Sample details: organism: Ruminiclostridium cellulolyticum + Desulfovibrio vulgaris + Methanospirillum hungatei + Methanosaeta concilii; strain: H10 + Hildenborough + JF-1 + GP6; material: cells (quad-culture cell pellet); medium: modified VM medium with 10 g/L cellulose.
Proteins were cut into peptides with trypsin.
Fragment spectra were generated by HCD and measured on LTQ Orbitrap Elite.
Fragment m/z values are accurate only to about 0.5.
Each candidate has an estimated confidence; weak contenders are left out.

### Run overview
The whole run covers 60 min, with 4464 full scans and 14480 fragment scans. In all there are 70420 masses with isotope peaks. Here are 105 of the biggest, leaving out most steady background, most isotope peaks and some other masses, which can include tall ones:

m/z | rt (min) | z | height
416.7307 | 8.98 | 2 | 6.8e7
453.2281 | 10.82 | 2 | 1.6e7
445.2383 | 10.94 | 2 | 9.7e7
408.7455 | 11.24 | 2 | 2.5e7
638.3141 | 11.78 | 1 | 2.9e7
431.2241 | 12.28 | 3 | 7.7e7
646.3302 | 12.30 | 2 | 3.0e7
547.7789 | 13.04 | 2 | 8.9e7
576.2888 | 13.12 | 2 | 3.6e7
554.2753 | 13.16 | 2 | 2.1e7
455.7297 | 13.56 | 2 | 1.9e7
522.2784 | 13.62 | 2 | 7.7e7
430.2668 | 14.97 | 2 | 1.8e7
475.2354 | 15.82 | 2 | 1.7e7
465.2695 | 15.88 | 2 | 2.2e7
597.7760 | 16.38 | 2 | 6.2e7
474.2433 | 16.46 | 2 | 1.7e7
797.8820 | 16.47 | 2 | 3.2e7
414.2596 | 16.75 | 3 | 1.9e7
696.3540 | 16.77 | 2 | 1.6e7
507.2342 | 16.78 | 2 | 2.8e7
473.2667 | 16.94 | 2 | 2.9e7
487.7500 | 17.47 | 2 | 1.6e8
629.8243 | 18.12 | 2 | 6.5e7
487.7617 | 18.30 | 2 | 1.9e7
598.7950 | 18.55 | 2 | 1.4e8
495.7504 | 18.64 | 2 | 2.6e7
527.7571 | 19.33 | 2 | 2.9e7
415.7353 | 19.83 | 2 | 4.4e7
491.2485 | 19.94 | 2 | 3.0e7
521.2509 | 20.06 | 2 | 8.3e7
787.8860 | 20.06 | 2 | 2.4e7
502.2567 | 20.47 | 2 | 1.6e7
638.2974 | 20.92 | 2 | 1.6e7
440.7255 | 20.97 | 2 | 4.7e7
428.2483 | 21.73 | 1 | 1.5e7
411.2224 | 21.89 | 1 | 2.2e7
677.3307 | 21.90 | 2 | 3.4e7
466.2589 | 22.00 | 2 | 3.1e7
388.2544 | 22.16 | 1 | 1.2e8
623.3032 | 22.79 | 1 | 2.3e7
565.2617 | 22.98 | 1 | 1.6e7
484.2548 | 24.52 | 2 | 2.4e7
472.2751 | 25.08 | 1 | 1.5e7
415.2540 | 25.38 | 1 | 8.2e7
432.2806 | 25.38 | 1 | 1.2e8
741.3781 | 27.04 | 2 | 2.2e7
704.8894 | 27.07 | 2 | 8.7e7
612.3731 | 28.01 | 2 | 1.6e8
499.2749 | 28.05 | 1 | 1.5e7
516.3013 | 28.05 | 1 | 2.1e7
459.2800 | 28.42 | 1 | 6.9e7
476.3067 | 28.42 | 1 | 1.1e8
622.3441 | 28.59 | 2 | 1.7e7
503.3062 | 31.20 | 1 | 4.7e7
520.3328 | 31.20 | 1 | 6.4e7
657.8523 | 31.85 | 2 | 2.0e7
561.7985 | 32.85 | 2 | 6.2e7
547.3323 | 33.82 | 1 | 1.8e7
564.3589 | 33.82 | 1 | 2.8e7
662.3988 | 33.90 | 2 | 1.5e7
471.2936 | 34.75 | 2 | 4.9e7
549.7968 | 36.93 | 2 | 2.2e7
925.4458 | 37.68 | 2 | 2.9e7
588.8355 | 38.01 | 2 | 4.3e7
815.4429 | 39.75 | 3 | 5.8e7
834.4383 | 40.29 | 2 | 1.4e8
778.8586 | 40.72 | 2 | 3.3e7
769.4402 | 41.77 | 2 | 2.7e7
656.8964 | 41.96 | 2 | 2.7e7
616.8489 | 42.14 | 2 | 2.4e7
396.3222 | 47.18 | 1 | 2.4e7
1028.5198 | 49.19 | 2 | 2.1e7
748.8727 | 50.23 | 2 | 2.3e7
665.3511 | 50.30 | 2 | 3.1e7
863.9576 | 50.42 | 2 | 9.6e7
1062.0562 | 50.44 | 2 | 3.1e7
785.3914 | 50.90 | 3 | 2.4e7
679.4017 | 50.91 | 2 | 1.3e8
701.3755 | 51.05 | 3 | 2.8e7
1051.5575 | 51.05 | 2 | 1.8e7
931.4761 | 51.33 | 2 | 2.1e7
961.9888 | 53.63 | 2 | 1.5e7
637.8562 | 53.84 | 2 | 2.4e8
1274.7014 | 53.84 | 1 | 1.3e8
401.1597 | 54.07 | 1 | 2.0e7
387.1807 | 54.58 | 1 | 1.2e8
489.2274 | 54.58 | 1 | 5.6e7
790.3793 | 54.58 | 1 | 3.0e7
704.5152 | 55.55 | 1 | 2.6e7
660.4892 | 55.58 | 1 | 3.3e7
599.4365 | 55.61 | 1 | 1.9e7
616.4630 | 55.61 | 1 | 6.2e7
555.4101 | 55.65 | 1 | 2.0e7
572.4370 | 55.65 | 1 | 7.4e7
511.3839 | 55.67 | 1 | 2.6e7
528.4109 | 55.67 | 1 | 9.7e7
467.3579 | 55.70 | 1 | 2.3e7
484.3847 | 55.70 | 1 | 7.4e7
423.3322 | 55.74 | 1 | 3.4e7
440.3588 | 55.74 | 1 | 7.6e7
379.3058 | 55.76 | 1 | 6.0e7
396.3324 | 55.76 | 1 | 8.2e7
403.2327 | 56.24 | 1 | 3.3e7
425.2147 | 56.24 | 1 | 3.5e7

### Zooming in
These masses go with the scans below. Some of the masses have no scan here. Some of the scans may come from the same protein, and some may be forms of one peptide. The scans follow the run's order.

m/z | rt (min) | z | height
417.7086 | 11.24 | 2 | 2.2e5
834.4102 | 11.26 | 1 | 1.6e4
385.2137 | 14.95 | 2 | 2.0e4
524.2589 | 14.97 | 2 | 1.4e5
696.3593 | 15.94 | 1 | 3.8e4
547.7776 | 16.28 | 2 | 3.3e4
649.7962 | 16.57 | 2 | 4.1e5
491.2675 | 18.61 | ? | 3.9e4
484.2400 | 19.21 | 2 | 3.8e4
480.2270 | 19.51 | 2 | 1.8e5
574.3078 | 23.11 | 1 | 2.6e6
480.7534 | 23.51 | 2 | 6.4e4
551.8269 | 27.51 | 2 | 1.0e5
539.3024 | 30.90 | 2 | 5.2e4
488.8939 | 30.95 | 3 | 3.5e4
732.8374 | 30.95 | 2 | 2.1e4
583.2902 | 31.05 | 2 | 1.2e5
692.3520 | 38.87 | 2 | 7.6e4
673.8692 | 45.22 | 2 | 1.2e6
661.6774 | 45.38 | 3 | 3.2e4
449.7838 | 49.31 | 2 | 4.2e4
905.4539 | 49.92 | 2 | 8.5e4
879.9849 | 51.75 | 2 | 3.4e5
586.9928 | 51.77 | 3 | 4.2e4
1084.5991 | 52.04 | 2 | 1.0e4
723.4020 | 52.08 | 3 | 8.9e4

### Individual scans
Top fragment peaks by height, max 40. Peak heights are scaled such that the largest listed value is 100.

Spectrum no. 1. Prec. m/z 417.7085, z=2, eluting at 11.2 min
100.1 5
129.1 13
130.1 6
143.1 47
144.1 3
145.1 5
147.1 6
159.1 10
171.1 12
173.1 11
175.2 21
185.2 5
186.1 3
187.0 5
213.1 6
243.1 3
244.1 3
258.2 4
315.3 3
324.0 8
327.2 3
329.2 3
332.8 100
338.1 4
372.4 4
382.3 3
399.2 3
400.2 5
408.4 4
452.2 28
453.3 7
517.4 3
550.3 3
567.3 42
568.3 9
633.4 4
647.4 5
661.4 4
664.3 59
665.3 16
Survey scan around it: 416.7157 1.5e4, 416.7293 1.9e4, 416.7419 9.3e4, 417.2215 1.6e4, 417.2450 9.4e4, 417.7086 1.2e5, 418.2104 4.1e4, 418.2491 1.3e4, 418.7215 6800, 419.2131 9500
Fragment ions: 143.1 [a2], 171.1 [b2], 175.2 [y1], 332.8 [y5²⁺], 338.1 [y2], 382.3 [y6²⁺], 452.2 [y3], 453.3 [y3 isotope], 550.3 [y4-NH3], 567.3 [y4], 568.3 [y4 isotope], 647.4 [y5-NH3], 664.3 [y5], 665.3 [y5 isotope]
Putative peptide: AVPDNYR
Match confidence: 98%
Protein: Carbohydrate-binding family 9 (Ccel_3463, B8I288)

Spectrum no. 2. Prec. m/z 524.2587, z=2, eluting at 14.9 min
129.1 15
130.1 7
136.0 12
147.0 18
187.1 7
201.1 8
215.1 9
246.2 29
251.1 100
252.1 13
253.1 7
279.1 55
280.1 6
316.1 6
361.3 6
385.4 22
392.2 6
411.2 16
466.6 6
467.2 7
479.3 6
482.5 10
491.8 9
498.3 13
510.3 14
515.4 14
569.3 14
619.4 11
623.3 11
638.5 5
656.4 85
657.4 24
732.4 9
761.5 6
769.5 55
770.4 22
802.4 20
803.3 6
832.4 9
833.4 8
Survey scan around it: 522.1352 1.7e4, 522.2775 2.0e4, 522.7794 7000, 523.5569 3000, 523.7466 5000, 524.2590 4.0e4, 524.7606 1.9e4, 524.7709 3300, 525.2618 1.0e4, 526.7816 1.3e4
Fragment ions: 129.1 [y1-H2O], 136.0 [imm Y], 147.0 [y1], 246.2 [y2], 251.1 [a2], 279.1 [b2], 361.3 [y3], 385.4 [y7²⁺], 392.2 [b3], 479.3 [b4], 498.3 [y4], 515.4 [precursor-H2O²⁺], 569.3 [y5], 638.5 [y6-H2O], 656.4 [y6], 657.4 [y6 isotope], 769.5 [y7], 770.4 [y7 isotope], 802.4 [b7], 803.3 [b7 isotope]
Putative peptide: DYISAHDVK
Match confidence: 99%
Protein: beta-glucosidase (Ccel_3410, B8I1R3)

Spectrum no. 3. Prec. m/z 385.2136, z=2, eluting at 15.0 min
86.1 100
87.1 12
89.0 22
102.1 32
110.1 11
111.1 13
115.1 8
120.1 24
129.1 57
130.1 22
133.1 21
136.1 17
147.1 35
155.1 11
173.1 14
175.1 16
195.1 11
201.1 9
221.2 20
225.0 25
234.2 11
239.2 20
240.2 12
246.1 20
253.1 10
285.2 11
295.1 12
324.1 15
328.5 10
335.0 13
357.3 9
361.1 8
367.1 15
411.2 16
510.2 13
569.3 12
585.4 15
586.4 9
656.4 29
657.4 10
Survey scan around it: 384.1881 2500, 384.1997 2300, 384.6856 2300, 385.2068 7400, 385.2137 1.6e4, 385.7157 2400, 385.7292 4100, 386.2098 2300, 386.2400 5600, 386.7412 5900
Relative to scan 2, the neutral mass is about 278.09 Da lighter. The two peak together, so the shorter may have broken off the longer in the ion source. The peaks in common include scan 2's y1, y2, y3, y5 and y6. Moved by the same mass: scan 2's b4 to 201.1 (b2 here).
Fragment ions: 110.1 [imm H], 129.1 [y1-H2O], 147.1 [y1], 173.1 [a2], 201.1 [b2], 246.1 [y2], 285.2 [y5²⁺], 361.1 [y3], 569.3 [y5], 656.4 [y6], 657.4 [y6 isotope]
Putative peptide: ISAHDVK
Match confidence: 98%
Protein: beta-glucosidase (Ccel_3410, B8I1R3)

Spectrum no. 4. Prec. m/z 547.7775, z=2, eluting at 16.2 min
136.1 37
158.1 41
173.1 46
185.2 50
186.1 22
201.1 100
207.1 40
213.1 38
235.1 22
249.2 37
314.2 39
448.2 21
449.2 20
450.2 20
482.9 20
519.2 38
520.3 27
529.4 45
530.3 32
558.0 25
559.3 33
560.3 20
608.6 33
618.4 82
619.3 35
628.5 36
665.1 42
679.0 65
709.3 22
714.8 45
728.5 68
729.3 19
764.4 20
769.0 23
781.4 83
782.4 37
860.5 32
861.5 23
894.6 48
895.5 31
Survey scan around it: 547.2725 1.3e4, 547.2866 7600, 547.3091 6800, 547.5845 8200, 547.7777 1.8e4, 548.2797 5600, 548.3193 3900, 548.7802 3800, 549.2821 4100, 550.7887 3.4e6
Fragment ions: 136.1 [imm Y], 173.1 [a2], 201.1 [b2], 249.2 [y2], 314.2 [b3], 448.2 [y7²⁺], 519.2 [y4], 618.4 [y5], 619.3 [y5 isotope], 764.4 [y6-NH3], 781.4 [y6], 782.4 [y6 isotope], 894.6 [y7], 895.5 [y7 isotope]
Putative peptide: AELYVNRET
Match confidence: 99%
Protein: Outer membrane protein-like protein (Ccel_2263, B8I4U8)

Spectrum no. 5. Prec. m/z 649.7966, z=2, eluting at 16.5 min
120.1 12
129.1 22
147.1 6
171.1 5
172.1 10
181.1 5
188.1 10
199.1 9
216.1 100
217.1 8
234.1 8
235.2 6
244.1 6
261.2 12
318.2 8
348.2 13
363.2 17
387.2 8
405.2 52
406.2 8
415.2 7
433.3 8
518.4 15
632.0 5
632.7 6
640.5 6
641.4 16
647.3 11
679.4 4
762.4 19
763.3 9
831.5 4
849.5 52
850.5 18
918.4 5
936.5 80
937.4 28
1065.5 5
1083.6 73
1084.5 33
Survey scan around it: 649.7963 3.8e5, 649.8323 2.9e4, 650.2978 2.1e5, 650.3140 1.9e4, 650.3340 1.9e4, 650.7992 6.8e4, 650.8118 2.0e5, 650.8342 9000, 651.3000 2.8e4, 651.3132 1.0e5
Fragment ions: 120.1 [imm F], 129.1 [y1-H2O], 147.1 [y1], 188.1 [a2], 199.1 [b2-NH3], 216.1 [b2], 244.1 [y2-NH3], 261.2 [y2], 348.2 [y3], 363.2 [b3], 387.2 [y4-H2O], 405.2 [y4], 406.2 [y4 isotope], 433.3 [b4-NH3], 518.4 [y5], 647.3 [y6], 762.4 [y7], 831.5 [y8-H2O], 849.5 [y8], 850.5 [y8 isotope], 918.4 [y9-H2O], 936.5 [y9], 937.4 [y9 isotope], 1065.5 [y10-H2O], 1083.6 [y10], 1084.5 [y10 isotope]
Putative peptide: TNFSSDEIGSNK
Match confidence: 99%
Protein: Uncharacterized protein (Ccel_0172, B8I4K6)

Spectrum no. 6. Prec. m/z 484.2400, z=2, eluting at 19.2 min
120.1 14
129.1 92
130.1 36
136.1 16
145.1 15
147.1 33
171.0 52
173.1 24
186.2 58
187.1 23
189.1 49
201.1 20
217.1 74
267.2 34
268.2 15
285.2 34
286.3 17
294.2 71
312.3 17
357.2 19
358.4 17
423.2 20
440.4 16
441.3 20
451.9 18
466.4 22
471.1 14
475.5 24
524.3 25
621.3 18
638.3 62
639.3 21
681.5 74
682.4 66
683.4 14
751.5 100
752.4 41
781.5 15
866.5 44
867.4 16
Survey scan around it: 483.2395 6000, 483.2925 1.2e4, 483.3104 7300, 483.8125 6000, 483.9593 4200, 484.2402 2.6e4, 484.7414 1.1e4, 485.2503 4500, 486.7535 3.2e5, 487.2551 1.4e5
Fragment ions: 120.1 [imm F], 129.1 [y1-H2O], 147.1 [y1], 189.1 [a2], 217.1 [b2], 294.2 [y2], 312.3 [b3-H2O], 423.2 [y3], 475.5 [precursor-H2O²⁺], 524.3 [y4], 621.3 [y5-NH3], 638.3 [y5], 639.3 [y5 isotope], 751.5 [y6], 752.4 [y6 isotope], 866.5 [y7], 867.4 [y7 isotope]
Putative peptide: TDLNTEFK
Match confidence: 99%
Protein: Lipoprotein (Ccel_1116, B8HZX4)

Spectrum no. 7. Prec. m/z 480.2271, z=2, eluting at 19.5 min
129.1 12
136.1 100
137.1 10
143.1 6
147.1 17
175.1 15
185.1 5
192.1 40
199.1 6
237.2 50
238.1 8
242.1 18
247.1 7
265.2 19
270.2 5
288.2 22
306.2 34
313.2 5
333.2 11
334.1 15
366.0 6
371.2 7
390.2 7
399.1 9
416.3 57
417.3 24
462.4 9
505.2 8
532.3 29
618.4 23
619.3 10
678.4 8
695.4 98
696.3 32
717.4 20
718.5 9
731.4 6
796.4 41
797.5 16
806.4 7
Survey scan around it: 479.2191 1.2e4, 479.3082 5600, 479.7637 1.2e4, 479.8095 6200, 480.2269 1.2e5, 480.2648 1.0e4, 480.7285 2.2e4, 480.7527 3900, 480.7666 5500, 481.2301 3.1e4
Fragment ions: 175.1 [y1], 237.2 [a2], 247.1 [b2-H2O], 265.2 [b2], 270.2 [y2-H2O], 288.2 [y2], 532.3 [y4], 678.4 [y5-NH3], 695.4 [y5], 696.3 [y5 isotope], 796.4 [y6], 797.5 [y6 isotope]
Putative peptide: YTYDEIR
Match confidence: 99%
Protein: Outer membrane protein-like protein (Ccel_2263, B8I4U8)

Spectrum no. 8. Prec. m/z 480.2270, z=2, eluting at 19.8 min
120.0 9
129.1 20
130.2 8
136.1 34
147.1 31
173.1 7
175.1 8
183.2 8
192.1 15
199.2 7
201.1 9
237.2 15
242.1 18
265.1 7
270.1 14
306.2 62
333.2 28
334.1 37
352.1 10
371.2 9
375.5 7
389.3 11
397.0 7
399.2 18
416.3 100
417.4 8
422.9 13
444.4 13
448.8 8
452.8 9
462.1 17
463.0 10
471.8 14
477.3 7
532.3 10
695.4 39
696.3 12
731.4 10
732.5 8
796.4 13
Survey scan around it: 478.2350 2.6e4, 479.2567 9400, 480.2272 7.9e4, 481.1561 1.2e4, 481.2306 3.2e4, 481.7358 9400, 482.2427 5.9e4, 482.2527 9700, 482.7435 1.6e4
The same precursor as scan 7 and at about the same time. The peaks in common include that scan's b2, y1, y4, y5 and y6.
Fragment ions: 175.1 [y1], 237.2 [a2], 265.1 [b2], 270.1 [y2-H2O], 532.3 [y4], 695.4 [y5], 696.3 [y5 isotope], 796.4 [y6]
Putative peptide: YTYDEIR
Match confidence: 99%
Protein: Outer membrane protein-like protein (Ccel_2263, B8I4U8)

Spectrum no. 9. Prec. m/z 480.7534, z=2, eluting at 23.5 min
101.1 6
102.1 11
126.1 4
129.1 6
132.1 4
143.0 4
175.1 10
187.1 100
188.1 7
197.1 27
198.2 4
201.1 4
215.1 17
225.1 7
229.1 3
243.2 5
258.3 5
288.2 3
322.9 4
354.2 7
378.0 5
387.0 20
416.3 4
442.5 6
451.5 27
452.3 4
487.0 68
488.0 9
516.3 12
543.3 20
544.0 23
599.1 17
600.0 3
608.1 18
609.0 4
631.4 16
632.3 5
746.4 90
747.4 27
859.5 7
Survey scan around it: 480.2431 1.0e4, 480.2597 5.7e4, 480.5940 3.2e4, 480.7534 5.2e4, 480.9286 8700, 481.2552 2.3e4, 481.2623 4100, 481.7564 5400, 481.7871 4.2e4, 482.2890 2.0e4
Fragment ions: 175.1 [y1], 187.1 [a2], 197.1 [b2-H2O], 215.1 [b2], 288.2 [y2], 516.3 [y4], 631.4 [y5], 632.3 [y5 isotope], 746.4 [y6], 747.4 [y6 isotope], 859.5 [y7]
Putative peptide: TLDDEVLR
Match confidence: 99%
Protein: Peptide deformylase (def, B8I3U9)

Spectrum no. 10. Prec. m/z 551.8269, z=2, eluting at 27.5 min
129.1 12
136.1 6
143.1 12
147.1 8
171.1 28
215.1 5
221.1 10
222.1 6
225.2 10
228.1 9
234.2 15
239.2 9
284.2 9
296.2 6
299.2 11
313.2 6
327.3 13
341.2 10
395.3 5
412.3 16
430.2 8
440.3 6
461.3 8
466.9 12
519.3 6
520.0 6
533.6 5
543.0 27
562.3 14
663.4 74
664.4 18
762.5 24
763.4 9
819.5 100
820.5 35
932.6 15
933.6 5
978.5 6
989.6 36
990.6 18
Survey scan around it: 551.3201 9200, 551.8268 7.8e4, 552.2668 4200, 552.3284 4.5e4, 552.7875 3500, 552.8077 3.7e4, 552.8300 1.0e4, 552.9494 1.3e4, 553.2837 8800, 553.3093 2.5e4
Fragment ions: 129.1 [y1-H2O], 143.1 [a2], 147.1 [y1], 171.1 [b2], 234.2 [y2], 284.2 [b3], 313.2 [a4], 341.2 [b4], 412.3 [a5], 440.3 [b5], 461.3 [y4], 466.9 [y9²⁺], 543.0 [precursor-H2O²⁺], 562.3 [y5], 663.4 [y6], 664.4 [y6 isotope], 762.5 [y7], 763.4 [y7 isotope], 819.5 [y8], 820.5 [y8 isotope], 932.6 [y9], 933.6 [y9 isotope], 989.6 [y10], 990.6 [y10 isotope]
Putative peptide: LGLGVTTNISK
Match confidence: 99%
Protein: Lipoprotein (Ccel_1116, B8HZX4)

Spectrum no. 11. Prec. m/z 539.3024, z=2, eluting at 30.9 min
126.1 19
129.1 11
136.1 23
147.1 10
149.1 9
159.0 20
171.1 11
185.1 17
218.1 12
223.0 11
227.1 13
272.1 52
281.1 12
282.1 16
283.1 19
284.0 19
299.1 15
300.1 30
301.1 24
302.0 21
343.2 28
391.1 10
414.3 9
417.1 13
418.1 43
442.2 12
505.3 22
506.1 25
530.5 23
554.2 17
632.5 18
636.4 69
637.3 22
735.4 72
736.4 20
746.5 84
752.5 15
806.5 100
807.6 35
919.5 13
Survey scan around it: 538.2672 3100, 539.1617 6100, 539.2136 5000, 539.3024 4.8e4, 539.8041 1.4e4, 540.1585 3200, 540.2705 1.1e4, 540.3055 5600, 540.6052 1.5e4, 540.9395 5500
Fragment ions: 129.1 [y1-H2O], 147.1 [y1], 159.0 [b2], 218.1 [y2], 272.1 [b3], 343.2 [b4], 414.3 [a5], 442.2 [b5], 505.3 [y5], 530.5 [precursor-H2O²⁺], 636.4 [y6], 637.3 [y6 isotope], 735.4 [y7], 736.4 [y7 isotope], 806.5 [y8], 807.6 [y8 isotope], 919.5 [y9]
Putative peptide: TGLAVMSSIAK
Match confidence: 99%
Protein: Lipoprotein (Ccel_1116, B8HZX4)

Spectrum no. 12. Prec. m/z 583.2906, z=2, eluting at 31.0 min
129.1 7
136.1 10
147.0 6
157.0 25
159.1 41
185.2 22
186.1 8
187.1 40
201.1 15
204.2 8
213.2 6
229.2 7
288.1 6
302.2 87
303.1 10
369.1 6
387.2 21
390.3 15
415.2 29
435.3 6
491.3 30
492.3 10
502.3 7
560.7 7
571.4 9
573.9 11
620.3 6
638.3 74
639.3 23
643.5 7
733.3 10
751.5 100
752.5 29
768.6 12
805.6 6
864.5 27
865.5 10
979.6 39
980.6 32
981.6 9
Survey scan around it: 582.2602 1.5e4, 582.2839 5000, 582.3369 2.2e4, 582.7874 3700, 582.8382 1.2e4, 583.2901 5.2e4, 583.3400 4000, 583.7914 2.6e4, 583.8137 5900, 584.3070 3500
Fragment ions: 129.1 [y1-H2O], 147.0 [y1], 159.1 [a2], 187.1 [b2], 204.2 [y2], 302.2 [b3], 387.2 [a4], 390.3 [y4], 415.2 [b4], 491.3 [y5], 492.3 [y5 isotope], 620.3 [y6-H2O], 638.3 [y6], 639.3 [y6 isotope], 751.5 [y7], 752.5 [y7 isotope], 864.5 [y8], 865.5 [y8 isotope], 979.6 [y9]
Putative peptide: DADIIFTGEGK
Match confidence: 99%
Protein: Glycerate kinase (Ccel_2611, B8I6U7)

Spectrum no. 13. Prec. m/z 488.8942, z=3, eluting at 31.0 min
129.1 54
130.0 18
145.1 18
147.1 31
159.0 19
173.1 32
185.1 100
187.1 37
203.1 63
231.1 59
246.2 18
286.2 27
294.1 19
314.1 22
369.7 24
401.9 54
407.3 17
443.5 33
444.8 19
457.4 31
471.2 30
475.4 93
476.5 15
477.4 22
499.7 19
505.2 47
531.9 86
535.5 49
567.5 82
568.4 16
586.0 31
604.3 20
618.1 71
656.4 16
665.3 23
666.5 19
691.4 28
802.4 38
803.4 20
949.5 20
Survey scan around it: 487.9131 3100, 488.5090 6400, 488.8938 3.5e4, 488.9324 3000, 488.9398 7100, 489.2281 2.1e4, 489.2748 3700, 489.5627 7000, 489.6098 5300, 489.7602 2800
Fragment ions: 129.1 [y1-H2O], 147.1 [y1], 203.1 [a2], 231.1 [b2], 294.1 [y2], 314.1 [b3-H2O], 401.9 [y6²⁺], 407.3 [y3], 475.4 [y7²⁺], 531.9 [y8²⁺], 567.5 [y9²⁺], 618.1 [y10²⁺], 665.3 [y5], 802.4 [y6], 803.4 [y6 isotope], 949.5 [y7]
Putative peptide: DDTALFHEELM(+15.99)K
Match confidence: 99%
Protein: Carbohydrate-binding family 9 (Ccel_3463, B8I288)

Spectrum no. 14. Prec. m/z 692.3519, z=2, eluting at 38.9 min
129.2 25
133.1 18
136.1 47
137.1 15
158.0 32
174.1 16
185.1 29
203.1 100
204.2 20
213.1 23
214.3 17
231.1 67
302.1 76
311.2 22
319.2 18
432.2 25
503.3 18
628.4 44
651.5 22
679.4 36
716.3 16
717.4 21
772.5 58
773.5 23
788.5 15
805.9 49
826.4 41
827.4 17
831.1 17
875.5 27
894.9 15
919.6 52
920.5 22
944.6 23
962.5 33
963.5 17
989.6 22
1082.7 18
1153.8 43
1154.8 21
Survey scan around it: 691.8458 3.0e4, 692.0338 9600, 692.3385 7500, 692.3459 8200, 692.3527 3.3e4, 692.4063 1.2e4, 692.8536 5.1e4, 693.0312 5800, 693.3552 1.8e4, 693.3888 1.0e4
Fragment ions: 129.2 [y1-H2O], 136.1 [imm Y], 203.1 [a2], 204.2 [y2], 213.1 [b2-H2O], 231.1 [b2], 302.1 [b3], 319.2 [y3], 432.2 [y4], 628.4 [y6], 772.5 [y8], 773.5 [y8 isotope], 919.6 [y9], 920.5 [y9 isotope], 1082.7 [y10], 1153.8 [y11], 1154.8 [y11 isotope]
Putative peptide: MVAYFGSPVIDGK
Match confidence: 99%
Protein: Carbohydrate-binding family 9 (Ccel_3463, B8I288)

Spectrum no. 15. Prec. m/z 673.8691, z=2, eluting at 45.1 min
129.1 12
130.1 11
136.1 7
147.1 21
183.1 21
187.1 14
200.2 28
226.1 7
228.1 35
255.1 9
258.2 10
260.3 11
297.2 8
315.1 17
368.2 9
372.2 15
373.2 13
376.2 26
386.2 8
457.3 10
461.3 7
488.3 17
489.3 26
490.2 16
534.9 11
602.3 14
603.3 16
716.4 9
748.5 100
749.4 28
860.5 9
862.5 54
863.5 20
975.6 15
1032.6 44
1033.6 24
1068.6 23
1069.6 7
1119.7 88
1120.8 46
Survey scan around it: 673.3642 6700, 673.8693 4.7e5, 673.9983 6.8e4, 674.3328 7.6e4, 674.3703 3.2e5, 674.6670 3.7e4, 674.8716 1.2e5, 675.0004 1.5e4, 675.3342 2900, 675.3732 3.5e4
Fragment ions: 129.1 [b2], 136.1 [imm Y], 147.1 [y1], 200.2 [a3], 228.1 [b3], 260.3 [y2], 297.2 [b4-H2O], 315.1 [b4], 372.2 [b5], 457.3 [a6], 488.3 [y4], 748.5 [y6], 749.4 [y6 isotope], 862.5 [y7], 863.5 [y7 isotope], 975.6 [y8], 1032.6 [y9], 1033.6 [y9 isotope], 1119.7 [y10], 1120.8 [y10 isotope]
Putative peptide: GAVSGLNPYDLIK
Match confidence: 99%
Protein: Carbohydrate-binding family 9 (Ccel_3463, B8I288)

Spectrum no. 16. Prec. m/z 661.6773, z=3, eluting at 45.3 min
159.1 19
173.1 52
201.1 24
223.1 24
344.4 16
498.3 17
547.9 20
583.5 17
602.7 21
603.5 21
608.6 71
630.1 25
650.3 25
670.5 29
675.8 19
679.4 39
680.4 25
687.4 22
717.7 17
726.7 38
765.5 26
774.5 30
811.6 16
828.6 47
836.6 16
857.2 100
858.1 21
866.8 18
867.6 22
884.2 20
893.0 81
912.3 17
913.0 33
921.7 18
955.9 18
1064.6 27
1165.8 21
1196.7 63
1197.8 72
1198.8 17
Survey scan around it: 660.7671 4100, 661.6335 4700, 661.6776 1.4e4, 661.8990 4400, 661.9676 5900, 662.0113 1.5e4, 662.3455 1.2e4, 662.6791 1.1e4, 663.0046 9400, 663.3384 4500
Fragment ions: 583.5 [y10²⁺], 650.3 [y5], 675.8 [y12²⁺], 717.7 [y13-H2O²⁺], 726.7 [y13²⁺], 765.5 [y6], 828.6 [y15²⁺], 836.6 [y7], 857.2 [y16²⁺], 1064.6 [y9], 1165.8 [y10]
Putative peptide: AAQGGFTNATDIADYLVKK
Match confidence: 99%
Protein: Argininosuccinate lyase (argH, B8I1A0)

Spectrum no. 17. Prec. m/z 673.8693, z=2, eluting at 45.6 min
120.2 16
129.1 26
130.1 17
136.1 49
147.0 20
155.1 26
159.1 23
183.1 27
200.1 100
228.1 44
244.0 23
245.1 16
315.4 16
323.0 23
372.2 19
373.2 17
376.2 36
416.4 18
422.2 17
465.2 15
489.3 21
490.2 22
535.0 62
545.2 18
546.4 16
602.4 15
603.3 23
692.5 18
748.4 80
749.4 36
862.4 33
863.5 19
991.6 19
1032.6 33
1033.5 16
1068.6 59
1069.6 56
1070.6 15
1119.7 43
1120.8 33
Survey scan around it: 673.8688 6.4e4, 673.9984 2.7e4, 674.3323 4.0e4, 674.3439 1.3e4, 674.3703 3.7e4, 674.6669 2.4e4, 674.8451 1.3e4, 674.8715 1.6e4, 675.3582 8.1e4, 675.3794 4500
Same precursor as scan 15 and at about the same time. Recurring here: that scan's b2, b3, b5, y1, y6, y7, y9 and y10.
Fragment ions: 129.1 [b2], 136.1 [imm Y], 147.0 [y1], 200.1 [a3], 228.1 [b3], 372.2 [b5], 748.4 [y6], 749.4 [y6 isotope], 862.4 [y7], 863.5 [y7 isotope], 1032.6 [y9], 1033.5 [y9 isotope], 1119.7 [y10], 1120.8 [y10 isotope]
Putative peptide: GAVSGLNPYDLIK
Match confidence: 99%
Protein: Carbohydrate-binding family 9 (Ccel_3463, B8I288)

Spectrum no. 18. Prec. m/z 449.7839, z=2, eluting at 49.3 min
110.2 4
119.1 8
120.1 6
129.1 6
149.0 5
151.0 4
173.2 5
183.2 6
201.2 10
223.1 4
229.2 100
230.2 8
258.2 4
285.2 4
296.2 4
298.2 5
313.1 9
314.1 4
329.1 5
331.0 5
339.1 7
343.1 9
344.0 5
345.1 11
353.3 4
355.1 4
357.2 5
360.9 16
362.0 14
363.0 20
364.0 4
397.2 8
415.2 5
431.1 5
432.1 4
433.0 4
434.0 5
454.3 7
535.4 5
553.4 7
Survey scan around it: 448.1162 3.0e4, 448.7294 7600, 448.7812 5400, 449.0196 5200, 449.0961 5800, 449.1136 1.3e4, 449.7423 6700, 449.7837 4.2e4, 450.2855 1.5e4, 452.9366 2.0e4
Fragment ions: no assignments
Putative peptide: unassigned

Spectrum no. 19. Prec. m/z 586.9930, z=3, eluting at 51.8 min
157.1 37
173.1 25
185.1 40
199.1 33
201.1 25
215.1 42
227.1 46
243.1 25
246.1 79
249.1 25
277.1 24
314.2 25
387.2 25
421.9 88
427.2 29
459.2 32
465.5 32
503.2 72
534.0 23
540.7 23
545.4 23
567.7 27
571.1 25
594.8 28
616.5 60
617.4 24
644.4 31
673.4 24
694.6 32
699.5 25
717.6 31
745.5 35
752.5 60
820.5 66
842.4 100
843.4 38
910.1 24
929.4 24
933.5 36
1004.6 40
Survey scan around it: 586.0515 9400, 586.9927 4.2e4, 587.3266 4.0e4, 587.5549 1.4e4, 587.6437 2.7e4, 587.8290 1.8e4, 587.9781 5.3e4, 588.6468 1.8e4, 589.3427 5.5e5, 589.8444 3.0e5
Fragment ions: 157.1 [y1-H2O], 246.1 [y2], 249.1 [a2], 277.1 [b2], 421.9 [y8²⁺], 459.2 [b8²⁺], 465.5 [y9²⁺], 503.2 [y5], 616.5 [y6], 617.4 [y6 isotope], 699.5 [b6-H2O], 717.6 [b6], 745.5 [y7], 842.4 [y8], 843.4 [y8 isotope], 929.4 [y9]
Putative peptide: FETLLLLSPELAADAR
Match confidence: 99%
Protein: Small ribosomal subunit protein bS6 (rpsF, Q72DH3, Nitratidesulfovibrio vulgaris)

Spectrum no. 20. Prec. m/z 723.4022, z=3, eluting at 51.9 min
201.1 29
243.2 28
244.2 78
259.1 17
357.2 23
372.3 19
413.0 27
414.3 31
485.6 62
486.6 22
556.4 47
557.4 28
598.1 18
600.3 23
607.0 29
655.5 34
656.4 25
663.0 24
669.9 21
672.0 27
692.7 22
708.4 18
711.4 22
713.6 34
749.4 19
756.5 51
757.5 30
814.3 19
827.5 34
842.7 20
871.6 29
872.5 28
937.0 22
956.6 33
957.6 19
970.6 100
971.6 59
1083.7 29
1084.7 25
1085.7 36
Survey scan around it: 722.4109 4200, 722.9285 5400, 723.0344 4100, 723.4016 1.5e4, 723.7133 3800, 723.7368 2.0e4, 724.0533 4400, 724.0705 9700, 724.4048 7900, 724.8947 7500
Fragment ions: 243.2 [y5²⁺], 244.2 [y2], 357.2 [y3 or b6²⁺], 414.3 [y4], 556.4 [y6], 598.1 [b11-H2O²⁺], 600.3 [b5], 607.0 [b11²⁺], 655.5 [y7], 713.6 [b6], 756.5 [y8], 827.5 [y9], 842.7 [b16²⁺], 871.6 [b8], 956.6 [y10], 957.6 [y10 isotope], 970.6 [b9], 971.6 [b9 isotope], 1083.7 [b10], 1084.7 [b10 isotope], 1085.7 [y11]
Putative peptide: ETNRVLTGVIEEATVAAGLPK
Match confidence: 99%
Protein: Gamma-glutamyl phosphate reductase (proA, B8I6T0)

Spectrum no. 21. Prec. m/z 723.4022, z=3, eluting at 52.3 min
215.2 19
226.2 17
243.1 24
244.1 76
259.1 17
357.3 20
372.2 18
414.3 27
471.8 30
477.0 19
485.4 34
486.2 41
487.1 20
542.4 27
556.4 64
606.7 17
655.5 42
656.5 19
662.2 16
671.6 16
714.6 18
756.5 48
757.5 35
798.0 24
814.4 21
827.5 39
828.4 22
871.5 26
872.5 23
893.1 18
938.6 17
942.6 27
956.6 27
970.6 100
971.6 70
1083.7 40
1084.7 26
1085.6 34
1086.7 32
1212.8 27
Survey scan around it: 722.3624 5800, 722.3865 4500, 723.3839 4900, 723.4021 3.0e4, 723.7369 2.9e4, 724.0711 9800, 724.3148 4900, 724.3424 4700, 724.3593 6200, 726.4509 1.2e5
The same precursor as scan 20 and at about the same time. Shared peaks include that scan's y4, y5²⁺, y6, y7, y8, y9, y10 and y11.
Fragment ions: 226.2 [y2-H2O], 243.1 [y5²⁺], 244.1 [y2], 357.3 [y3], 414.3 [y4], 485.4 [y5], 486.2 [b9²⁺], 542.4 [b10²⁺], 556.4 [y6], 606.7 [b11²⁺], 655.5 [y7], 656.5 [y7 isotope], 671.6 [b12²⁺], 756.5 [y8], 798.0 [b15-H2O²⁺], 814.4 [b7], 827.5 [y9], 828.4 [y9 isotope], 871.5 [b8], 938.6 [y10-H2O], 942.6 [a9], 956.6 [y10], 970.6 [b9], 971.6 [b9 isotope], 1083.7 [b10], 1084.7 [b10 isotope], 1085.6 [y11], 1212.8 [b11]
Putative peptide: ETNRVLTGVIEEATVAAGLPK
Match confidence: 99%
Protein: Gamma-glutamyl phosphate reductase (proA, B8I6T0)

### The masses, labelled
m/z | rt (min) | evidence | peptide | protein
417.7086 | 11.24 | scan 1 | AVPDNYR | Carbohydrate-binding family 9 (B8I288)
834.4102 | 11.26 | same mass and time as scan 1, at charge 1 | AVPDNYR | Carbohydrate-binding family 9 (B8I288)
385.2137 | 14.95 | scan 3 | ISAHDVK | beta-glucosidase (B8I1R3)
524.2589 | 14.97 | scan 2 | DYISAHDVK | beta-glucosidase (B8I1R3)
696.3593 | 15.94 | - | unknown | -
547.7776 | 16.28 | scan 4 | AELYVNRET | Outer membrane protein-like protein (B8I4U8)
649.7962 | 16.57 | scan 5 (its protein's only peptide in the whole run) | TNFSSDEIGSNK | Uncharacterized protein (B8I4K6) (rests on one peptide)
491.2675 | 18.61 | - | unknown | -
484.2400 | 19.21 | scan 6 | TDLNTEFK | Lipoprotein (B8HZX4)
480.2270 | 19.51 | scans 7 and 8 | YTYDEIR | Outer membrane protein-like protein (B8I4U8)
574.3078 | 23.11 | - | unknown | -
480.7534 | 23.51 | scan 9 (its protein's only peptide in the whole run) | TLDDEVLR | def (rests on one peptide)
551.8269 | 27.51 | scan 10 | LGLGVTTNISK | Lipoprotein (B8HZX4)
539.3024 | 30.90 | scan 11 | TGLAVMSSIAK | Lipoprotein (B8HZX4)
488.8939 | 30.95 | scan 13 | DDTALFHEELM(+15.99)K | Carbohydrate-binding family 9 (B8I288)
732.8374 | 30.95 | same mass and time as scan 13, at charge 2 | DDTALFHEELM(+15.99)K | Carbohydrate-binding family 9 (B8I288)
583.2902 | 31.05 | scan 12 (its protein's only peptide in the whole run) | DADIIFTGEGK | Glycerate kinase (B8I6U7) (rests on one peptide)
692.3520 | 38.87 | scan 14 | MVAYFGSPVIDGK | Carbohydrate-binding family 9 (B8I288)
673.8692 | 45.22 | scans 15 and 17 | GAVSGLNPYDLIK | Carbohydrate-binding family 9 (B8I288)
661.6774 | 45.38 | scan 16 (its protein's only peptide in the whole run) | AAQGGFTNATDIADYLVKK | argH (rests on one peptide)
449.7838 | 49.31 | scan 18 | unknown | -
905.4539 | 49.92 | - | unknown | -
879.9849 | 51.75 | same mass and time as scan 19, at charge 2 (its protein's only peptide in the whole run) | FETLLLLSPELAADAR | rpsF (rests on one peptide)
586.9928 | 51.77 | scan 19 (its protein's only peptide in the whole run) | FETLLLLSPELAADAR | rpsF (rests on one peptide)
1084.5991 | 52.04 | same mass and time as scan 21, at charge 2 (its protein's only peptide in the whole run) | ETNRVLTGVIEEATVAAGLPK | proA (rests on one peptide)
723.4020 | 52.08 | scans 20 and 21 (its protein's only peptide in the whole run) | ETNRVLTGVIEEATVAAGLPK | proA (rests on one peptide)

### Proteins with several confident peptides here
- Scans 1, 13, 14, 15 and 17: 4 peptides of Carbohydrate-binding family 9 (Ccel_3463, B8I288). These scans cover residues 147-159, 331-343, 411-417 and 516-527 of its 691 residues.
- Scans 2 and 3: 2 peptides of beta-glucosidase (Ccel_3410, B8I1R3). These scans cover residues 84-92 of its 639 residues.
- Scans 4, 7 and 8: 2 peptides of Outer membrane protein-like protein (Ccel_2263, B8I4U8). These scans cover residues 52-58 and 124-132 of its 406 residues.
- Scans 6, 10 and 11: 3 peptides of Lipoprotein (Ccel_1116, B8HZX4). These scans cover residues 52-62, 112-119 and 208-218 of its 354 residues.